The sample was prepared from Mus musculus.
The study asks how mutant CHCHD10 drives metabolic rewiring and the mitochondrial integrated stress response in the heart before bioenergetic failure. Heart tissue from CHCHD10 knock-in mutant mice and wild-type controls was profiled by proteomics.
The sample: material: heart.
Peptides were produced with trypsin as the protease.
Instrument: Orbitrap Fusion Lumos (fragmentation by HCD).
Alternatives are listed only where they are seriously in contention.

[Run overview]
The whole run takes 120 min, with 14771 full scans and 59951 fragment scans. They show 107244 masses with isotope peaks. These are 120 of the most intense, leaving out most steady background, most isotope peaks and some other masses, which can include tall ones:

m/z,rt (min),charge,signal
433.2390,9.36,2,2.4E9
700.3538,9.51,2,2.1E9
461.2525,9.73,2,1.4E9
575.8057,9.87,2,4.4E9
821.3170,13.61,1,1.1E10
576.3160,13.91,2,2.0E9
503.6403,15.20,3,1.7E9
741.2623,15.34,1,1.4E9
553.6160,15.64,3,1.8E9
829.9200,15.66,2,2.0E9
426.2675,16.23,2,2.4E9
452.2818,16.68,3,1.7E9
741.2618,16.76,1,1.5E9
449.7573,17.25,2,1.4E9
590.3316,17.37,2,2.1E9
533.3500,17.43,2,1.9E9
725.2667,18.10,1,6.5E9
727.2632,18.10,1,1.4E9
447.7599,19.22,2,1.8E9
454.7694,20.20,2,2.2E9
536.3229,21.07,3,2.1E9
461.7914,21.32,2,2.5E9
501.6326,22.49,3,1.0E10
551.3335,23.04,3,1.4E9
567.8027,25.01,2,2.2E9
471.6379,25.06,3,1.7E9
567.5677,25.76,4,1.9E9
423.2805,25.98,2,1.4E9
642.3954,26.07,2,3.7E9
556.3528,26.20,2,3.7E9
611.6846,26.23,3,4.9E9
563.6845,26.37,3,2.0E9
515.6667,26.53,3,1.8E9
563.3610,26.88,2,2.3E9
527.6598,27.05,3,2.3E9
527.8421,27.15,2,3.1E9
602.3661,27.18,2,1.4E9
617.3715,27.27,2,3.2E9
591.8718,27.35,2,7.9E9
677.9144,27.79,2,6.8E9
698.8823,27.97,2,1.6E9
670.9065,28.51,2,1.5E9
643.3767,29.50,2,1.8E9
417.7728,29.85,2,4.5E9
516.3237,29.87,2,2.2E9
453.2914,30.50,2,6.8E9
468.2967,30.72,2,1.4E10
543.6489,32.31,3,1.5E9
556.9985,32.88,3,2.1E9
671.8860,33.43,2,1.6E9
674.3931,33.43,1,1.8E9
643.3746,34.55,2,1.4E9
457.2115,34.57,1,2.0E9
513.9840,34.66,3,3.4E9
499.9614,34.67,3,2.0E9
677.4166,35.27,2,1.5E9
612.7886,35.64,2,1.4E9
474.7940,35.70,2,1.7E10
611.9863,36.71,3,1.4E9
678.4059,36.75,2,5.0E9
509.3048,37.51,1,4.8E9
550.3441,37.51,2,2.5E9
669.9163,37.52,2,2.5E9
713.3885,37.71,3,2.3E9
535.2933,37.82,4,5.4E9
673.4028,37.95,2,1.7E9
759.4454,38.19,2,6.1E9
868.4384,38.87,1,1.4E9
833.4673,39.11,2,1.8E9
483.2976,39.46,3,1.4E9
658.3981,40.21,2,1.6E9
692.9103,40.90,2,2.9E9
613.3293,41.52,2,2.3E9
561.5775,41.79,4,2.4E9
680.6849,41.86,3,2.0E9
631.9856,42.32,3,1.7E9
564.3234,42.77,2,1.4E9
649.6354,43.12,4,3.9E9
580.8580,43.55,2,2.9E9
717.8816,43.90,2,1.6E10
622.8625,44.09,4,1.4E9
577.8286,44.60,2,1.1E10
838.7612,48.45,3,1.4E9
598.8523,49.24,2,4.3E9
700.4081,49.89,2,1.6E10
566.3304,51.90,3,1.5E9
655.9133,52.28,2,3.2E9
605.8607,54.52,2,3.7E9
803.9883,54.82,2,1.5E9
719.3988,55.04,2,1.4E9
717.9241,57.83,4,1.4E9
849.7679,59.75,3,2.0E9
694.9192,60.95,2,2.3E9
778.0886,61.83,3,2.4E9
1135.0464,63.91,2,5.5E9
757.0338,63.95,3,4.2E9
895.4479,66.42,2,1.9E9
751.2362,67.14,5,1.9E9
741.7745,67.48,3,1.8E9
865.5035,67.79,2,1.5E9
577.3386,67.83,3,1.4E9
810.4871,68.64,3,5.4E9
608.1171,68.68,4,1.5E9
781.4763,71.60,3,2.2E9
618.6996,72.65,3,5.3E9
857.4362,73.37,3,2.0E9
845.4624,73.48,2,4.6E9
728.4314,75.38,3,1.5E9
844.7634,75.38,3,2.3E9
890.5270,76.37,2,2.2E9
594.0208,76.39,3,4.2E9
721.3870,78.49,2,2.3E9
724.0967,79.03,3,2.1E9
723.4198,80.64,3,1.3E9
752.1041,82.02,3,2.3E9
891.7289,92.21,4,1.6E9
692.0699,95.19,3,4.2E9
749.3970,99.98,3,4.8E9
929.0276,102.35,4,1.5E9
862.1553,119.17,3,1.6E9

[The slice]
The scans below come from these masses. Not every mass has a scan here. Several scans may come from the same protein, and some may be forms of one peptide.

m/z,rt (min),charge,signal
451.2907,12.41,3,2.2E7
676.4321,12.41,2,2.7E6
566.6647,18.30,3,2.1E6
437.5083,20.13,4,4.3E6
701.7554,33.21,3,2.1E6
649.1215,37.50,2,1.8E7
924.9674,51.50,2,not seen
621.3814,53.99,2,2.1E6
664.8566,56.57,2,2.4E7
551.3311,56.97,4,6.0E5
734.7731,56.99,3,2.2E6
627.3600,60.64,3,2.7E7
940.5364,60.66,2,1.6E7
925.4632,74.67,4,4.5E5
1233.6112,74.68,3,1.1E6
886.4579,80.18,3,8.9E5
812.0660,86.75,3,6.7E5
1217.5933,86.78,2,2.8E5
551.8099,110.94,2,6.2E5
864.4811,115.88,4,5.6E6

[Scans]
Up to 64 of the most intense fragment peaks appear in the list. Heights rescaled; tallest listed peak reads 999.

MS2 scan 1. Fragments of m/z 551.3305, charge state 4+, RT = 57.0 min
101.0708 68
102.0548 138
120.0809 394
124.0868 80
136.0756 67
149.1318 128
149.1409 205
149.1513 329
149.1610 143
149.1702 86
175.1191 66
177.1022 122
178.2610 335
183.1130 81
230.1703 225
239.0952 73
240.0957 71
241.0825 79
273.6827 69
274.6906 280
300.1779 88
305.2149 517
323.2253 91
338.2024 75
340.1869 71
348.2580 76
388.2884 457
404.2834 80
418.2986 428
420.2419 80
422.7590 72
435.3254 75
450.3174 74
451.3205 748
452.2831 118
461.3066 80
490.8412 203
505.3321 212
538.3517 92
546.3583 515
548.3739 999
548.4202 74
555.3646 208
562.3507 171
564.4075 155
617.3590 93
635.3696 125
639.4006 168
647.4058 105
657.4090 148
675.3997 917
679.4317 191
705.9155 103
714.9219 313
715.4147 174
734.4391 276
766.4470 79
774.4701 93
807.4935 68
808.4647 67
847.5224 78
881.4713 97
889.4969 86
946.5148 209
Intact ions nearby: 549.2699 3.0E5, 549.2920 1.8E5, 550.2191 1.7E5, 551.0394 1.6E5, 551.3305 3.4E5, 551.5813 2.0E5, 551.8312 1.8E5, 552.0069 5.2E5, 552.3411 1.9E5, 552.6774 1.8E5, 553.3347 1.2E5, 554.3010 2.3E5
Leading candidate: [TMTpro]-LQEVDGFEK[TMTpro]PK[TMTpro]
ID confidence: 99%
Source protein: rRNA N(6)-adenosine-methyltransferase METTL5 (Mettl5, Q8K1A0)
Peaks accounted for:
mz,ion
101.0708,imm Q
102.0548,imm E
120.0809,imm F
274.6906,y2^2
305.2149,whole tag
418.2986,b1
451.3205,y1
490.8412,y3^2
546.3583,b2
548.3739,y2
555.3646,y4^2
562.3507,internal EK[TMTpro]
647.4058,a3
657.4090,y6^2
675.3997,b3
705.9155,y7-H2O^2
714.9219,y7^2
766.4470,internal GFEK[TMTpro]
774.4701,b4
889.4969,b5
946.5148,b6

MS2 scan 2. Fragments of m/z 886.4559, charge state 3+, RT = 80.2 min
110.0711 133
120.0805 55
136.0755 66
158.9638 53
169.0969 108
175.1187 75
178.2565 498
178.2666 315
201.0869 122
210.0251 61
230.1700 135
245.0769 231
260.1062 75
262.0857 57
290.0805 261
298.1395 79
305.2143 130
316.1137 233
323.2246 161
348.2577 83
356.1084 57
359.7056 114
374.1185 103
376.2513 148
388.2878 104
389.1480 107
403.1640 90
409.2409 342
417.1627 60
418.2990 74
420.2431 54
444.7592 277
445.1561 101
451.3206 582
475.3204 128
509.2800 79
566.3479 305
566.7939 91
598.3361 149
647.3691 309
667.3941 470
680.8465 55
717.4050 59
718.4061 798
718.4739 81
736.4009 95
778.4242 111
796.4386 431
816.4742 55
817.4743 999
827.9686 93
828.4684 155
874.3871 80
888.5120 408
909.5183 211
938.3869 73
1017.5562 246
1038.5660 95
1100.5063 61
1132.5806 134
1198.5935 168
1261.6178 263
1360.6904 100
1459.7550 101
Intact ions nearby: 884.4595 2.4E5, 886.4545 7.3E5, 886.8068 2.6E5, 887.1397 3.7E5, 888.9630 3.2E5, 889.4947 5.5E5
Leading candidate: [TMTpro]-AVGDAVAEDEVVC[Carbamidomethyl]EIETDK[TMTpro]
ID confidence: 99%
Source protein: Dihydrolipoyllysine-residue succinyltransferase component of 2-oxoglutarate dehydrogenase complex, mitochondrial (Dlst, Q9D2G2)
Peaks accounted for:
mz,ion
201.0869,internal AE
245.0769,internal ED
260.1062,internal VC[Carbamidomethyl]
262.0857,internal C[Carbamidomethyl]E-CO
290.0805,internal C[Carbamidomethyl]E
305.2143,whole tag
316.1137,internal AED
348.2577,a1
356.1084,internal EDE-H2O
374.1185,internal EDE
376.2513,b1
389.1480,internal VC[Carbamidomethyl]E
403.1640,internal C[Carbamidomethyl]EI
445.1561,internal AEDE
451.3206,y1
475.3204,b2
566.3479,y2
647.3691,b4
667.3941,y3
718.4061,b5
778.4242,y4-H2O
796.4386,y4
817.4743,b6
888.5120,b7
909.5183,y5
1017.5562,b8
1038.5660,y6
1132.5806,b9
1198.5935,y7
1261.6178,b10
1360.6904,b11
1459.7550,b12

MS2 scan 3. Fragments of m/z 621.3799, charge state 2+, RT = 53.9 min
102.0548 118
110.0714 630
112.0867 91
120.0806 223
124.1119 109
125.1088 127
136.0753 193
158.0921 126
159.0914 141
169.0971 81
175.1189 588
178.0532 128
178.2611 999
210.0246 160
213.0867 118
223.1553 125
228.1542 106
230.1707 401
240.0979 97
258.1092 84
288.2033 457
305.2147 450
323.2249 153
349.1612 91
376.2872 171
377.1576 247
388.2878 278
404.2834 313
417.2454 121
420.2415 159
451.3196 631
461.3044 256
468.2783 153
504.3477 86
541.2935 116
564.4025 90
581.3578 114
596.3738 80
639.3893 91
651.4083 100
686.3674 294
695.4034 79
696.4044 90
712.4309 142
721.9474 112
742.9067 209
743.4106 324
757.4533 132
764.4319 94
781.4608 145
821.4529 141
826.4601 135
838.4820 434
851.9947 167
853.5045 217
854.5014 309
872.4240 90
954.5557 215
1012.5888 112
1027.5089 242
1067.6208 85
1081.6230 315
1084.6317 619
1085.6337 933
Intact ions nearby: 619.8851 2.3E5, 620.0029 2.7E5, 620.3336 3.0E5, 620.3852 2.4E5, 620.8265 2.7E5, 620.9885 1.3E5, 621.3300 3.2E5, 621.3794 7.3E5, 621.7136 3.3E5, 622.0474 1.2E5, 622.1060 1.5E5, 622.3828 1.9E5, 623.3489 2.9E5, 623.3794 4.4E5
Leading candidate: [TMTpro]-VGPPGLEIR
ID confidence: 99%
Source protein: Interferon gamma receptor 1 (Ifngr1, P15261)
Peaks accounted for:
mz,ion
102.0548,imm E
112.0867,imm R-NH3
158.0921,y1-NH3
175.1189,y1
288.2033,y2
305.2147,whole tag
376.2872,a1
404.2834,b1
417.2454,y3
461.3044,b2
712.4309,b5
764.4319,y7-NH3
781.4608,y7
821.4529,y8-NH3
838.4820,y8
954.5557,b7

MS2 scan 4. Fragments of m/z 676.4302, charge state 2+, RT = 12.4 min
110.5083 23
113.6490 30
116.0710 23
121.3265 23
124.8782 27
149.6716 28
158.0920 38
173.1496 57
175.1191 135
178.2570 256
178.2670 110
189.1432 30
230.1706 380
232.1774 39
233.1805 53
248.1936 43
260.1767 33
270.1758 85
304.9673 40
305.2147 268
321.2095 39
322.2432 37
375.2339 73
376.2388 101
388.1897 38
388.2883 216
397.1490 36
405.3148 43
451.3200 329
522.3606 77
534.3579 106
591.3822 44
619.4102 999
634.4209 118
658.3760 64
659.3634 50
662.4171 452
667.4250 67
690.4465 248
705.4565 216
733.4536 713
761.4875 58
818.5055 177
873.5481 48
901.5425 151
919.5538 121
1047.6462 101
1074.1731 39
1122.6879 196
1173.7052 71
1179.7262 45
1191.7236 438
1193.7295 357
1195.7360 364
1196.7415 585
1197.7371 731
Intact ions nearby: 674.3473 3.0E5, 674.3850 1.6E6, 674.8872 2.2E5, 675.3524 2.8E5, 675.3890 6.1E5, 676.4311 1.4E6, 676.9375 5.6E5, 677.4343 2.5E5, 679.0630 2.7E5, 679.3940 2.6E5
Leading candidate: K[TMTpro]TGAAPAK[TMTpro]
ID confidence: 85%
Close rivals: [TMTpro]-KTGAAPAK[TMTpro] - 10%
Source protein: Dihydrolipoyllysine-residue succinyltransferase component of 2-oxoglutarate dehydrogenase complex, mitochondrial (Dlst, Q9D2G2)
Peaks accounted for (best match):
mz,ion
305.2147,whole tag
405.3148,a1
451.3200,y1
522.3606,y2
534.3579,b2
591.3822,b3
619.4102,y3
634.4209,a4
662.4171,b4
667.4250,prec-H2O^2
690.4465,y4
705.4565,a5
733.4536,b5
761.4875,y5
818.5055,y6
873.5481,a7
901.5425,b7
919.5538,y7

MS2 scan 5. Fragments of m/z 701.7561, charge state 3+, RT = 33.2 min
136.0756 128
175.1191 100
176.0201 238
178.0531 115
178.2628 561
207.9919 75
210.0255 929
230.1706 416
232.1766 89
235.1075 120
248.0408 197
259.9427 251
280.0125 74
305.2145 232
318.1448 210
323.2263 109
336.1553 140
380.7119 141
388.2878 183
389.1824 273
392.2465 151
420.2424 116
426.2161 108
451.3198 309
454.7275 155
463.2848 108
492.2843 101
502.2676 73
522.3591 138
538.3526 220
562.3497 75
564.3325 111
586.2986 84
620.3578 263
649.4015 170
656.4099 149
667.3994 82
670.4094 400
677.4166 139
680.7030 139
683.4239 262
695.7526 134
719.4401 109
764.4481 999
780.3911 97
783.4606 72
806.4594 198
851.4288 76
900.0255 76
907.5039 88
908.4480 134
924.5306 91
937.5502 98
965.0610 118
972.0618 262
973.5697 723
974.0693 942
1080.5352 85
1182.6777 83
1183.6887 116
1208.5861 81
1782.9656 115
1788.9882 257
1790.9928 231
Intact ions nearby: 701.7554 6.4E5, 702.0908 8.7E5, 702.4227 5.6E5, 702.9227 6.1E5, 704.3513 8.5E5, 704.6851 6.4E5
Leading candidate: [TMTpro]-SATLETK[TMTpro]PESK[TMTpro]
ID confidence: 99%
Source protein: Interferon gamma receptor 1 (Ifngr1, P15261)
Peaks accounted for:
mz,ion
305.2145,whole tag
392.2465,b1
451.3198,y1
463.2848,b2
538.3526,y2
564.3325,b3
649.4015,y6^2
667.3994,y3
670.4094,b7^2
677.4166,b4
695.7526,prec-H2O^3
764.4481,y4
783.4606,b9^2
806.4594,b5
907.5039,b6

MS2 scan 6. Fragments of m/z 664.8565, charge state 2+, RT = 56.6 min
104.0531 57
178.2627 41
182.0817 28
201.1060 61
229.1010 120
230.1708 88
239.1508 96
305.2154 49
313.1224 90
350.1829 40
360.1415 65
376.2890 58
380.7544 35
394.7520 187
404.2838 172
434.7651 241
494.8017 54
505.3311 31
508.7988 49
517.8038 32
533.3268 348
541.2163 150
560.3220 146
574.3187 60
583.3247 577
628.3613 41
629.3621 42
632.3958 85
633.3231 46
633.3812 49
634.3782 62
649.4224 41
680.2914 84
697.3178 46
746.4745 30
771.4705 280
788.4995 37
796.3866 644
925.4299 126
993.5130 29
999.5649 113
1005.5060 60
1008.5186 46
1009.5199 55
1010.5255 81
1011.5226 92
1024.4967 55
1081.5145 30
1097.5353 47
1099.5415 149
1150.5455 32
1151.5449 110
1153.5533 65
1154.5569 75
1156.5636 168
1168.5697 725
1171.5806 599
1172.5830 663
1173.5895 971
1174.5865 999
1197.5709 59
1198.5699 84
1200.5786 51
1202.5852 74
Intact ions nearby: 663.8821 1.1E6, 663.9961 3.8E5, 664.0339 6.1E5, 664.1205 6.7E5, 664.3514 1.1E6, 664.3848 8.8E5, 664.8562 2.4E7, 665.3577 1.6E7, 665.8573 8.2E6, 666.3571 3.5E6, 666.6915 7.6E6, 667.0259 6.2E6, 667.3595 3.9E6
Leading candidate: [TMTpro]-VEVRPMMY
ID confidence: 99%
Source protein: Dihydrolipoyllysine-residue succinyltransferase component of 2-oxoglutarate dehydrogenase complex, mitochondrial (Dlst, Q9D2G2)
Peaks accounted for:
mz,ion
104.0531,imm M
182.0817,y1
305.2154,whole tag
313.1224,y2
360.1415,internal PMM
376.2890,a1
394.7520,b4^2
404.2838,b1
434.7651,b5-NH3^2
505.3311,a2
508.7988,b6^2
533.3268,b2
541.2163,y4
574.3187,b7^2
632.3958,b3
680.2914,y5-NH3
697.3178,y5
771.4705,b4-NH3
788.4995,b4
796.3866,y6
925.4299,y7
999.5649,b6-NH3

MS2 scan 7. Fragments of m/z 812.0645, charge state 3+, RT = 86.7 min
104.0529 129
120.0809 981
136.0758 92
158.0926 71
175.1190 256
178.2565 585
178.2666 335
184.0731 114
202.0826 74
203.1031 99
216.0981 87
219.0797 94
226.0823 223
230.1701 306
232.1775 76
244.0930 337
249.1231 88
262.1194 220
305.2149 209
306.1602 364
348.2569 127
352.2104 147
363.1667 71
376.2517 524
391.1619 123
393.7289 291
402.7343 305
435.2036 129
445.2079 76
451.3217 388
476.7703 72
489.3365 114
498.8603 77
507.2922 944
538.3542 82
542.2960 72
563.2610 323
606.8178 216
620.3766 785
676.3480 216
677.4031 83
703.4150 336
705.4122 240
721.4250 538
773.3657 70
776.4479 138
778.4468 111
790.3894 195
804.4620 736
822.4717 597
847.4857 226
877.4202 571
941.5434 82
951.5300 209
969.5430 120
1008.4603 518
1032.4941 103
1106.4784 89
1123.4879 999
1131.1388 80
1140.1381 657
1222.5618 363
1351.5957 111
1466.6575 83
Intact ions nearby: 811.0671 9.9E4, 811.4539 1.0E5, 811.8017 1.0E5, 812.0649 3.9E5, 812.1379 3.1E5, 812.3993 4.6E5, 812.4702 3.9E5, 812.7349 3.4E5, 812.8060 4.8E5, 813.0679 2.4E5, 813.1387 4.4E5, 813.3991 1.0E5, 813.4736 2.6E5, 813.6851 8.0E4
Leading candidate: [TMTpro]-AMLTTFNEVDMSNIQEMR
ID confidence: 99%
Source protein: Dihydrolipoyllysine-residue succinyltransferase component of 2-oxoglutarate dehydrogenase complex, mitochondrial (Dlst, Q9D2G2)
Peaks accounted for:
mz,ion
104.0529,imm M
120.0809,imm F
158.0926,y1-NH3
175.1190,y1
184.0731,internal SN-H2O
202.0826,internal SN
203.1031,internal TT
216.0981,internal NE-CO
219.0797,internal MS
226.0823,internal NE-H2O
244.0930,internal NE
249.1231,internal TF
262.1194,internal FN
305.2149,whole tag
306.1602,y2
348.2569,a1
363.1667,internal TFN
376.2517,b1
391.1619,internal FNE
435.2036,y3
507.2922,b2
563.2610,y4
620.3766,b3
676.3480,y5
703.4150,b4-H2O
721.4250,b4
773.3657,y6-NH3
790.3894,y6
804.4620,b5-H2O
822.4717,b5
877.4202,y7
941.5434,a6
951.5300,b6-H2O
969.5430,b6
1008.4603,y8
1123.4879,y9
1222.5618,y10
1351.5957,y11

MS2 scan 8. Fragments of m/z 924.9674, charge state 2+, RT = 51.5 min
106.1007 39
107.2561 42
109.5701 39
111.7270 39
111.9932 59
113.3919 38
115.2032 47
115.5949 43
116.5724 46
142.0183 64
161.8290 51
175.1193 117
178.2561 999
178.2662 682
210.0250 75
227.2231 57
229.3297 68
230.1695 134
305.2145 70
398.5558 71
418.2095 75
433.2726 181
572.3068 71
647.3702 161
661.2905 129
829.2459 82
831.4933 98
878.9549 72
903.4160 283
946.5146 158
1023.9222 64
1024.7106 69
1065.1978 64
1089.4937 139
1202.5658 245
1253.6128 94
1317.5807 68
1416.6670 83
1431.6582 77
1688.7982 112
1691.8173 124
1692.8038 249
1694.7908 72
Leading candidate: [TMTpro]-QVDIADIENEENR
ID confidence: 99%
Source protein: Neuroblastoma amplified sequence (Nbas, E9Q411)
Peaks accounted for:
mz,ion
175.1193,y1
305.2145,whole tag
418.2095,y3
433.2726,b1
647.3702,b3
661.2905,y5
831.4933,b5
903.4160,y7
946.5146,b6
1089.4937,y9
1202.5658,y10
1317.5807,y11
1416.6670,y12

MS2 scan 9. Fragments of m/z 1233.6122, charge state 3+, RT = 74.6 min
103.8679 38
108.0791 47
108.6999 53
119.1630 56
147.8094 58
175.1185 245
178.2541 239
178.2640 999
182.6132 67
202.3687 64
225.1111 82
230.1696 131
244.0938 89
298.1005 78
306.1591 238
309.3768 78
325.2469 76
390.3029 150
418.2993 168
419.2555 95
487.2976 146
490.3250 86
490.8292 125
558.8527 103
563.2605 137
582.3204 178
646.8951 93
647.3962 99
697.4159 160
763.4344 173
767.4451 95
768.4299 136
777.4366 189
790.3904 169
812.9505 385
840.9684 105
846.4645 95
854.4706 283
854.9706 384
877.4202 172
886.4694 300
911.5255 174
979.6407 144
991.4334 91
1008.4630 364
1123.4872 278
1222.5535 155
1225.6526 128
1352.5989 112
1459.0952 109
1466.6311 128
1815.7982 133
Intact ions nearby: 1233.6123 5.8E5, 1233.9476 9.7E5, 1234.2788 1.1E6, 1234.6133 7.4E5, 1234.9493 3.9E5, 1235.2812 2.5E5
Compared with scan 7, the neutral mass is about 1264.64 Da heavier. The peaks in common include scan 7's y1, y2, y4, y6, y7, y8, y9 and y10.
Leading candidate: [TMTpro]-LK[TMTpro]EAQNTC[Carbamidomethyl]AM[Oxidation]LTTFNEVDMSNIQEMR
ID confidence: 99%
Source protein: Dihydrolipoyllysine-residue succinyltransferase component of 2-oxoglutarate dehydrogenase complex, mitochondrial (Dlst, Q9D2G2)
Peaks accounted for:
mz,ion
175.1185,y1
244.0938,internal NE
306.1591,y2
390.3029,a1
418.2993,b1
490.3250,b3^2
563.2605,y4
646.8951,b6^2
647.3962,b6^2 iso1
697.4159,b7^2
768.4299,b8-H2O^2
777.4366,b8^2
790.3904,y6
812.9505,b9^2
877.4202,y7
886.4694,b10^2
979.6407,b3
991.4334,y8-NH3
1008.4630,y8
1123.4872,y9
1222.5535,y10

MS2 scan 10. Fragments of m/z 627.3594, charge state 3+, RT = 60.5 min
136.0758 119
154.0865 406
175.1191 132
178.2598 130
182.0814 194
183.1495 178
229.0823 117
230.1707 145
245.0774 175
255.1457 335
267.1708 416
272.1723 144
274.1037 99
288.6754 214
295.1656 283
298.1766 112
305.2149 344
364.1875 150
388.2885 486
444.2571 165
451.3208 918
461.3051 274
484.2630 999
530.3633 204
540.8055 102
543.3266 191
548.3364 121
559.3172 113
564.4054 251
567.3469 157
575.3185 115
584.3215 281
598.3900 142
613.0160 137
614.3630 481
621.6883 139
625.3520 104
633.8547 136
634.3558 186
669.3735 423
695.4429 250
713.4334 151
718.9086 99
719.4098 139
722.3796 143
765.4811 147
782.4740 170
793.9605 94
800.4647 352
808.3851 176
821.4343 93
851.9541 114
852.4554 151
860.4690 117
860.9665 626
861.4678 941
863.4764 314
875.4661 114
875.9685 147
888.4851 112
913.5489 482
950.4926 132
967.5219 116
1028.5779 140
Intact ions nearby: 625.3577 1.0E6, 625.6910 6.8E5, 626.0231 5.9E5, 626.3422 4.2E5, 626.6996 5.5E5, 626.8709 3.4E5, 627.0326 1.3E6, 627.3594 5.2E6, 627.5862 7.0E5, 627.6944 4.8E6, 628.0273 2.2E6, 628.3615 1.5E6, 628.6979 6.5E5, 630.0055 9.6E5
Leading candidate: [TMTpro]-RDYIDISVAVATPR
ID confidence: 99%
Source protein: Dihydrolipoyllysine-residue succinyltransferase component of 2-oxoglutarate dehydrogenase complex, mitochondrial (Dlst, Q9D2G2)
Peaks accounted for:
mz,ion
136.0758,imm Y
175.1191,y1
255.1457,y2-NH3
272.1723,y2
288.6754,b2^2
305.2149,whole tag
444.2571,y4
484.2630,b5^2
540.8055,b6^2
543.3266,y5
559.3172,b2-NH3
575.3185,b7-H2O^2
584.3215,b7^2
614.3630,y6
621.6883,prec-NH3^3
633.8547,b8^2
634.3558,b8^2 iso1
669.3735,b9^2
713.4334,y7
718.9086,b10^2
719.4098,b10^2 iso1
722.3796,b3-NH3
800.4647,y8
913.5489,y9
950.4926,b5-NH3
967.5219,b5
1028.5779,y10

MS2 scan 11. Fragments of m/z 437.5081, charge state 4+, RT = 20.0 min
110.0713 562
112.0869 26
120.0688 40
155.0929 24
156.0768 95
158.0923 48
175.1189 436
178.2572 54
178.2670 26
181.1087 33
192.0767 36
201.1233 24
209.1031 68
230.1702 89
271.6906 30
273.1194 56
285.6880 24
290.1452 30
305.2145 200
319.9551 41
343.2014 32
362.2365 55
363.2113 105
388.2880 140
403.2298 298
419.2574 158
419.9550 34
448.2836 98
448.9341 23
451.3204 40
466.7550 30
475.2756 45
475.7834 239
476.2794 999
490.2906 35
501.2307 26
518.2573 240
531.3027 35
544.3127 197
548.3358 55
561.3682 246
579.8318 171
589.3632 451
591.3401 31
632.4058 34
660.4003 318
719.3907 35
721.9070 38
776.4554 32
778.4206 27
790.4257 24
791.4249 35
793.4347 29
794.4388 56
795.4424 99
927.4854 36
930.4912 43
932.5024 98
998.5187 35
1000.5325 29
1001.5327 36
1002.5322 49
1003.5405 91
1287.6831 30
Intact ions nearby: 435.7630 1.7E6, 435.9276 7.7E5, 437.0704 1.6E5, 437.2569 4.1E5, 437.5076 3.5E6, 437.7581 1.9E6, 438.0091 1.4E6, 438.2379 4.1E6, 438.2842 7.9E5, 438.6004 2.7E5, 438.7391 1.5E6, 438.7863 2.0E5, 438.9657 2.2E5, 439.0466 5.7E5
Leading candidate: [TMTpro]-GGGIAHK[TMTpro]DLDR
ID confidence: 99%
Source protein: Branched-chain alpha-ketoacid dehydrogenase kinase (Bckdk, O55028)
Peaks accounted for:
mz,ion
110.0713,imm H
112.0869,imm R-NH3
158.0923,y1-NH3
175.1189,y1
181.1087,internal AH-CO
209.1031,internal AH
273.1194,y2-NH3
290.1452,y2
305.2145,whole tag
362.2365,b1
363.2113,y6^3
403.2298,y3
419.2574,b2
448.2836,a3
448.9341,b8^3
475.7834,y5^2
476.2794,b3
501.2307,y4-NH3
518.2573,y4
544.3127,y6^2
548.3358,internal K[TMTpro]D
561.3682,a4
579.8318,y7^2
589.3632,b4
632.4058,a5
660.4003,b5

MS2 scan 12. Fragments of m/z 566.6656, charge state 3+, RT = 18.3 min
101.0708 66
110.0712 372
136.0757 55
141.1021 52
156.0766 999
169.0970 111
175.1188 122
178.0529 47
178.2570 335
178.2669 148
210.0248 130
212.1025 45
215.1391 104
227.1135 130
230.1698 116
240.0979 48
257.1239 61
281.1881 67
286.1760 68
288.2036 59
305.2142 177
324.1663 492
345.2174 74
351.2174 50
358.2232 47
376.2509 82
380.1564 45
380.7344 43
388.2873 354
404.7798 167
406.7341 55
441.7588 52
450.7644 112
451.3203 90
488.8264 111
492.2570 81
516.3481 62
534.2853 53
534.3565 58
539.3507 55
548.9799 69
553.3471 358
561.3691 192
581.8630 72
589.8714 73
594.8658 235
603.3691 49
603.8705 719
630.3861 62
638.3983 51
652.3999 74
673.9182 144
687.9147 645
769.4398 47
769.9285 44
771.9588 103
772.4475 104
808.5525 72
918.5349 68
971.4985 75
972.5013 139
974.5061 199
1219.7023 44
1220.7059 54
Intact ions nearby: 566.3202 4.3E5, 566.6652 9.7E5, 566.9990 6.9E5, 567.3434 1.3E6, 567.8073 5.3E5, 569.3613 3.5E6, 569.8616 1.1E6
Leading candidate: [TMTpro]-AK[TMTpro]PAETPAPAH
ID confidence: 99%
Source protein: Dihydrolipoyllysine-residue succinyltransferase component of 2-oxoglutarate dehydrogenase complex, mitochondrial (Dlst, Q9D2G2)
Peaks accounted for:
mz,ion
110.0712,imm H
141.1021,internal PA-CO
156.0766,y1
169.0970,internal PA
227.1135,y2
305.2142,whole tag
324.1663,y3
376.2509,b1
404.7798,b2^2
488.8264,b4^2
492.2570,y5
553.3471,b5^2
594.8658,b6-H2O^2
603.8705,b6^2
652.3999,b7^2
687.9147,b8^2
771.9588,b10^2
808.5525,b2

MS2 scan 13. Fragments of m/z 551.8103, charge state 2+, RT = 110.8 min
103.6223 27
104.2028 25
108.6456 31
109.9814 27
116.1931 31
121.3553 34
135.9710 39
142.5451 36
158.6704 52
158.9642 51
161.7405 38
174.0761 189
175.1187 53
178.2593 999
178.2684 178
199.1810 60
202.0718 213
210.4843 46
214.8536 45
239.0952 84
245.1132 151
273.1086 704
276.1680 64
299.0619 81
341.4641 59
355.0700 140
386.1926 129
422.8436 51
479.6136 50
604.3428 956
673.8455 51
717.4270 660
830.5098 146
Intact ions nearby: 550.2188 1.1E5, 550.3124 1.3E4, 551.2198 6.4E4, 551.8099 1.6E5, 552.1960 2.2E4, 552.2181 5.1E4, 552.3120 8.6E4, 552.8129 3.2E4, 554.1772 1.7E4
Leading candidate: [Acetyl]-TLELLQSTR
ID confidence: 50%
Close rivals: [Acetyl]-TELLLQSTR - 40%
Source protein: Transcription elongation factor A protein 1 (Tcea1, P10711), if the peptide is right
Peaks accounted for (best match):
mz,ion
175.1187,y1
276.1680,y2
386.1926,b3
604.3428,y5
717.4270,y6

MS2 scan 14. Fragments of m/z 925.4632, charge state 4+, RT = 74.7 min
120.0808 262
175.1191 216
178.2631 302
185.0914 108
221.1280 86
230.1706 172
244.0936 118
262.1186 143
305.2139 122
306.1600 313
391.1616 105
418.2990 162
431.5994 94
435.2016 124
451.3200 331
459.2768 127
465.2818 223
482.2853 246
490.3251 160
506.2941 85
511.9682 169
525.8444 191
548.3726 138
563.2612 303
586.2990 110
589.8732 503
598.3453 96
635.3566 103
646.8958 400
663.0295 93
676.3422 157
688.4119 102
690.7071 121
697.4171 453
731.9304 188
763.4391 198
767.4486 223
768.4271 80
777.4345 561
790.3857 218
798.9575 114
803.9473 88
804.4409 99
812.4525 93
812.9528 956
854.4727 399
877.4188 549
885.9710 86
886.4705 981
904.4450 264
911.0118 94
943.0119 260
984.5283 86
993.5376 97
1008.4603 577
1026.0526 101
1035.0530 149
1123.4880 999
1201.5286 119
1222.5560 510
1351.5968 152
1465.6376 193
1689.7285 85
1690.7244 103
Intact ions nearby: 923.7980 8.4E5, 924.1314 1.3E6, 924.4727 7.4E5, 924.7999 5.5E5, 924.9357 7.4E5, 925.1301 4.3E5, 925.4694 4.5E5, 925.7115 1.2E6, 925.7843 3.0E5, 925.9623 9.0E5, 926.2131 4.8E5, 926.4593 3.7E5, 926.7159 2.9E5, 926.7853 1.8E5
The same neutral mass as scan 9, in a different charge state and at about the same time. Recurring here: scan 9's y1, y2, y4, y6, y7, y8, y9 and y10.
Leading candidate: [TMTpro]-LK[TMTpro]EAQNTC[Carbamidomethyl]AM[Oxidation]LTTFNEVDMSNIQEMR
ID confidence: 99%
Source protein: Dihydrolipoyllysine-residue succinyltransferase component of 2-oxoglutarate dehydrogenase complex, mitochondrial (Dlst, Q9D2G2)
Peaks accounted for:
mz,ion
120.0808,imm F
175.1191,y1
244.0936,internal NE
262.1186,internal FN
305.2139,whole tag
306.1600,y2
391.1616,internal FNE
418.2990,b1
435.2016,y3
490.3251,b3^2
525.8444,b4^2
563.2612,y4
589.8732,b5^2
646.8958,b6^2
676.3422,y5
688.4119,b7-H2O^2
697.4171,b7^2
768.4271,b8-H2O^2
777.4345,b8^2
790.3857,y6
803.9473,b9-H2O^2
804.4409,b9-NH3^2
812.9528,b9^2
877.4188,y7
886.4705,b10^2
943.0119,b11^2
984.5283,b12-H2O^2
993.5376,b12^2
1008.4603,y8
1035.0530,b13-H2O^2
1123.4880,y9
1222.5560,y10
1351.5968,y11
1465.6376,y12

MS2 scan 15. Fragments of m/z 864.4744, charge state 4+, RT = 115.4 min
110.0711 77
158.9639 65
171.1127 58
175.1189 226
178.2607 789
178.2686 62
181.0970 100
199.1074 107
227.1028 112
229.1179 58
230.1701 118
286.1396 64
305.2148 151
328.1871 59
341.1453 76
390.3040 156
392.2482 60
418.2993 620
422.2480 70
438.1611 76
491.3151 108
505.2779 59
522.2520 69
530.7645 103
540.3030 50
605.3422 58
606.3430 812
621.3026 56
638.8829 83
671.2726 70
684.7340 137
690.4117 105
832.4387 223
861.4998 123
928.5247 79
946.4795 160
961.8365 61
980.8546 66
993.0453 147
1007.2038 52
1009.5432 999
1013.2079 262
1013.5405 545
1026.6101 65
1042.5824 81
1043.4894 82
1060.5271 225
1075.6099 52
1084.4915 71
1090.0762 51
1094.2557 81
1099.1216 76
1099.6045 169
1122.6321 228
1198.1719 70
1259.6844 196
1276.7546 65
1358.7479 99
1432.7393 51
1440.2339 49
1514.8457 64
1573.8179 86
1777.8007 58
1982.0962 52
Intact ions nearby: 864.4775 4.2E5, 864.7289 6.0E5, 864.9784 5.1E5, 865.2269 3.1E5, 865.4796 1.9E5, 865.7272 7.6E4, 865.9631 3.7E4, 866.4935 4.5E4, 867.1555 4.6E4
Leading candidate: [TMTpro]-SVDPENNPTLVEVLEGVVHLPETVHTAVR
ID confidence: 90%
Source protein: Transportin-3 (Tnpo3, Q6P2B1)
Peaks accounted for:
mz,ion
110.0711,imm H
171.1127,internal AV
175.1189,y1
181.0970,internal PT-H2O
199.1074,internal PT
227.1028,internal PE
229.1179,internal VE
286.1396,internal EGV
305.2148,whole tag
328.1871,internal VEV
341.1453,internal PEN
392.2482,b1
491.3151,b2
505.2779,y9^2
540.3030,internal PTLVE
606.3430,b3
832.4387,b5
928.5247,y17^2
946.4795,b6
993.0453,y18^2
1009.5432,y9
1042.5824,y19^2
1043.4894,b7-NH3
1060.5271,b7
1094.2557,b28^3
1099.1216,y20^2
1122.6321,y10
1198.1719,y22^2
1259.6844,y11
1358.7479,y12
1514.8457,y14

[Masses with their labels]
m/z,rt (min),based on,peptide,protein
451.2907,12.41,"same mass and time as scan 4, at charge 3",K[TMTpro]TGAAPAK[TMTpro] (site uncertain),Dlst
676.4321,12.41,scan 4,K[TMTpro]TGAAPAK[TMTpro] (site uncertain),Dlst
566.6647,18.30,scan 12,[TMTpro]-AK[TMTpro]PAETPAPAH,Dlst
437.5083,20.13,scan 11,[TMTpro]-GGGIAHK[TMTpro]DLDR,Bckdk
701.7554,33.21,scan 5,[TMTpro]-SATLETK[TMTpro]PESK[TMTpro],Ifngr1
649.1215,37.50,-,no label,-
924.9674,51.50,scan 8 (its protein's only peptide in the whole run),[TMTpro]-QVDIADIENEENR,Nbas (rests on one peptide)
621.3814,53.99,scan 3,[TMTpro]-VGPPGLEIR,Ifngr1
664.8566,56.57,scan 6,[TMTpro]-VEVRPMMY,Dlst
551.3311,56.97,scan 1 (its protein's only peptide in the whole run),[TMTpro]-LQEVDGFEK[TMTpro]PK[TMTpro],Mettl5 (rests on one peptide)
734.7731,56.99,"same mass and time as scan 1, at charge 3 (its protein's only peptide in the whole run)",[TMTpro]-LQEVDGFEK[TMTpro]PK[TMTpro],Mettl5 (rests on one peptide)
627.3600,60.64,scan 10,[TMTpro]-RDYIDISVAVATPR,Dlst
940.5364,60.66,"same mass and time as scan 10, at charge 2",[TMTpro]-RDYIDISVAVATPR,Dlst
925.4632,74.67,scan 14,[TMTpro]-LK[TMTpro]EAQNTC[Carbamidomethyl]AM[Oxidation]LTTFNEVDMSNIQEMR,Dlst
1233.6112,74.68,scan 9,[TMTpro]-LK[TMTpro]EAQNTC[Carbamidomethyl]AM[Oxidation]LTTFNEVDMSNIQEMR,Dlst
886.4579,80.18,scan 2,[TMTpro]-AVGDAVAEDEVVC[Carbamidomethyl]EIETDK[TMTpro],Dlst
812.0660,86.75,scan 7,[TMTpro]-AMLTTFNEVDMSNIQEMR,Dlst
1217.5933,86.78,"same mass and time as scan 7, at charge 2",[TMTpro]-AMLTTFNEVDMSNIQEMR,Dlst
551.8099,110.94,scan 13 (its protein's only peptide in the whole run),[Acetyl]-TLELLQSTR (uncertain),"Tcea1, if the peptide is right (rests on one peptide)"
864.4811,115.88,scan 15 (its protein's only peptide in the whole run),[TMTpro]-SVDPENNPTLVEVLEGVVHLPETVHTAVR,Tnpo3 (rests on one peptide)

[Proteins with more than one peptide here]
- Scans 2, 4, 6, 7, 9, 10, 12 and 14: 7 peptides of Dihydrolipoyllysine-residue succinyltransferase component of 2-oxoglutarate dehydrogenase complex, mitochondrial (Dlst, Q9D2G2). These scans cover residues 93-111, 146-164, 239-264, 313-326 and 411-418 of its 454 residues.
- Scans 3 and 5: 2 peptides of Interferon gamma receptor 1 (Ifngr1, P15261). These scans cover residues 133-141 and 300-310 of its 477 residues.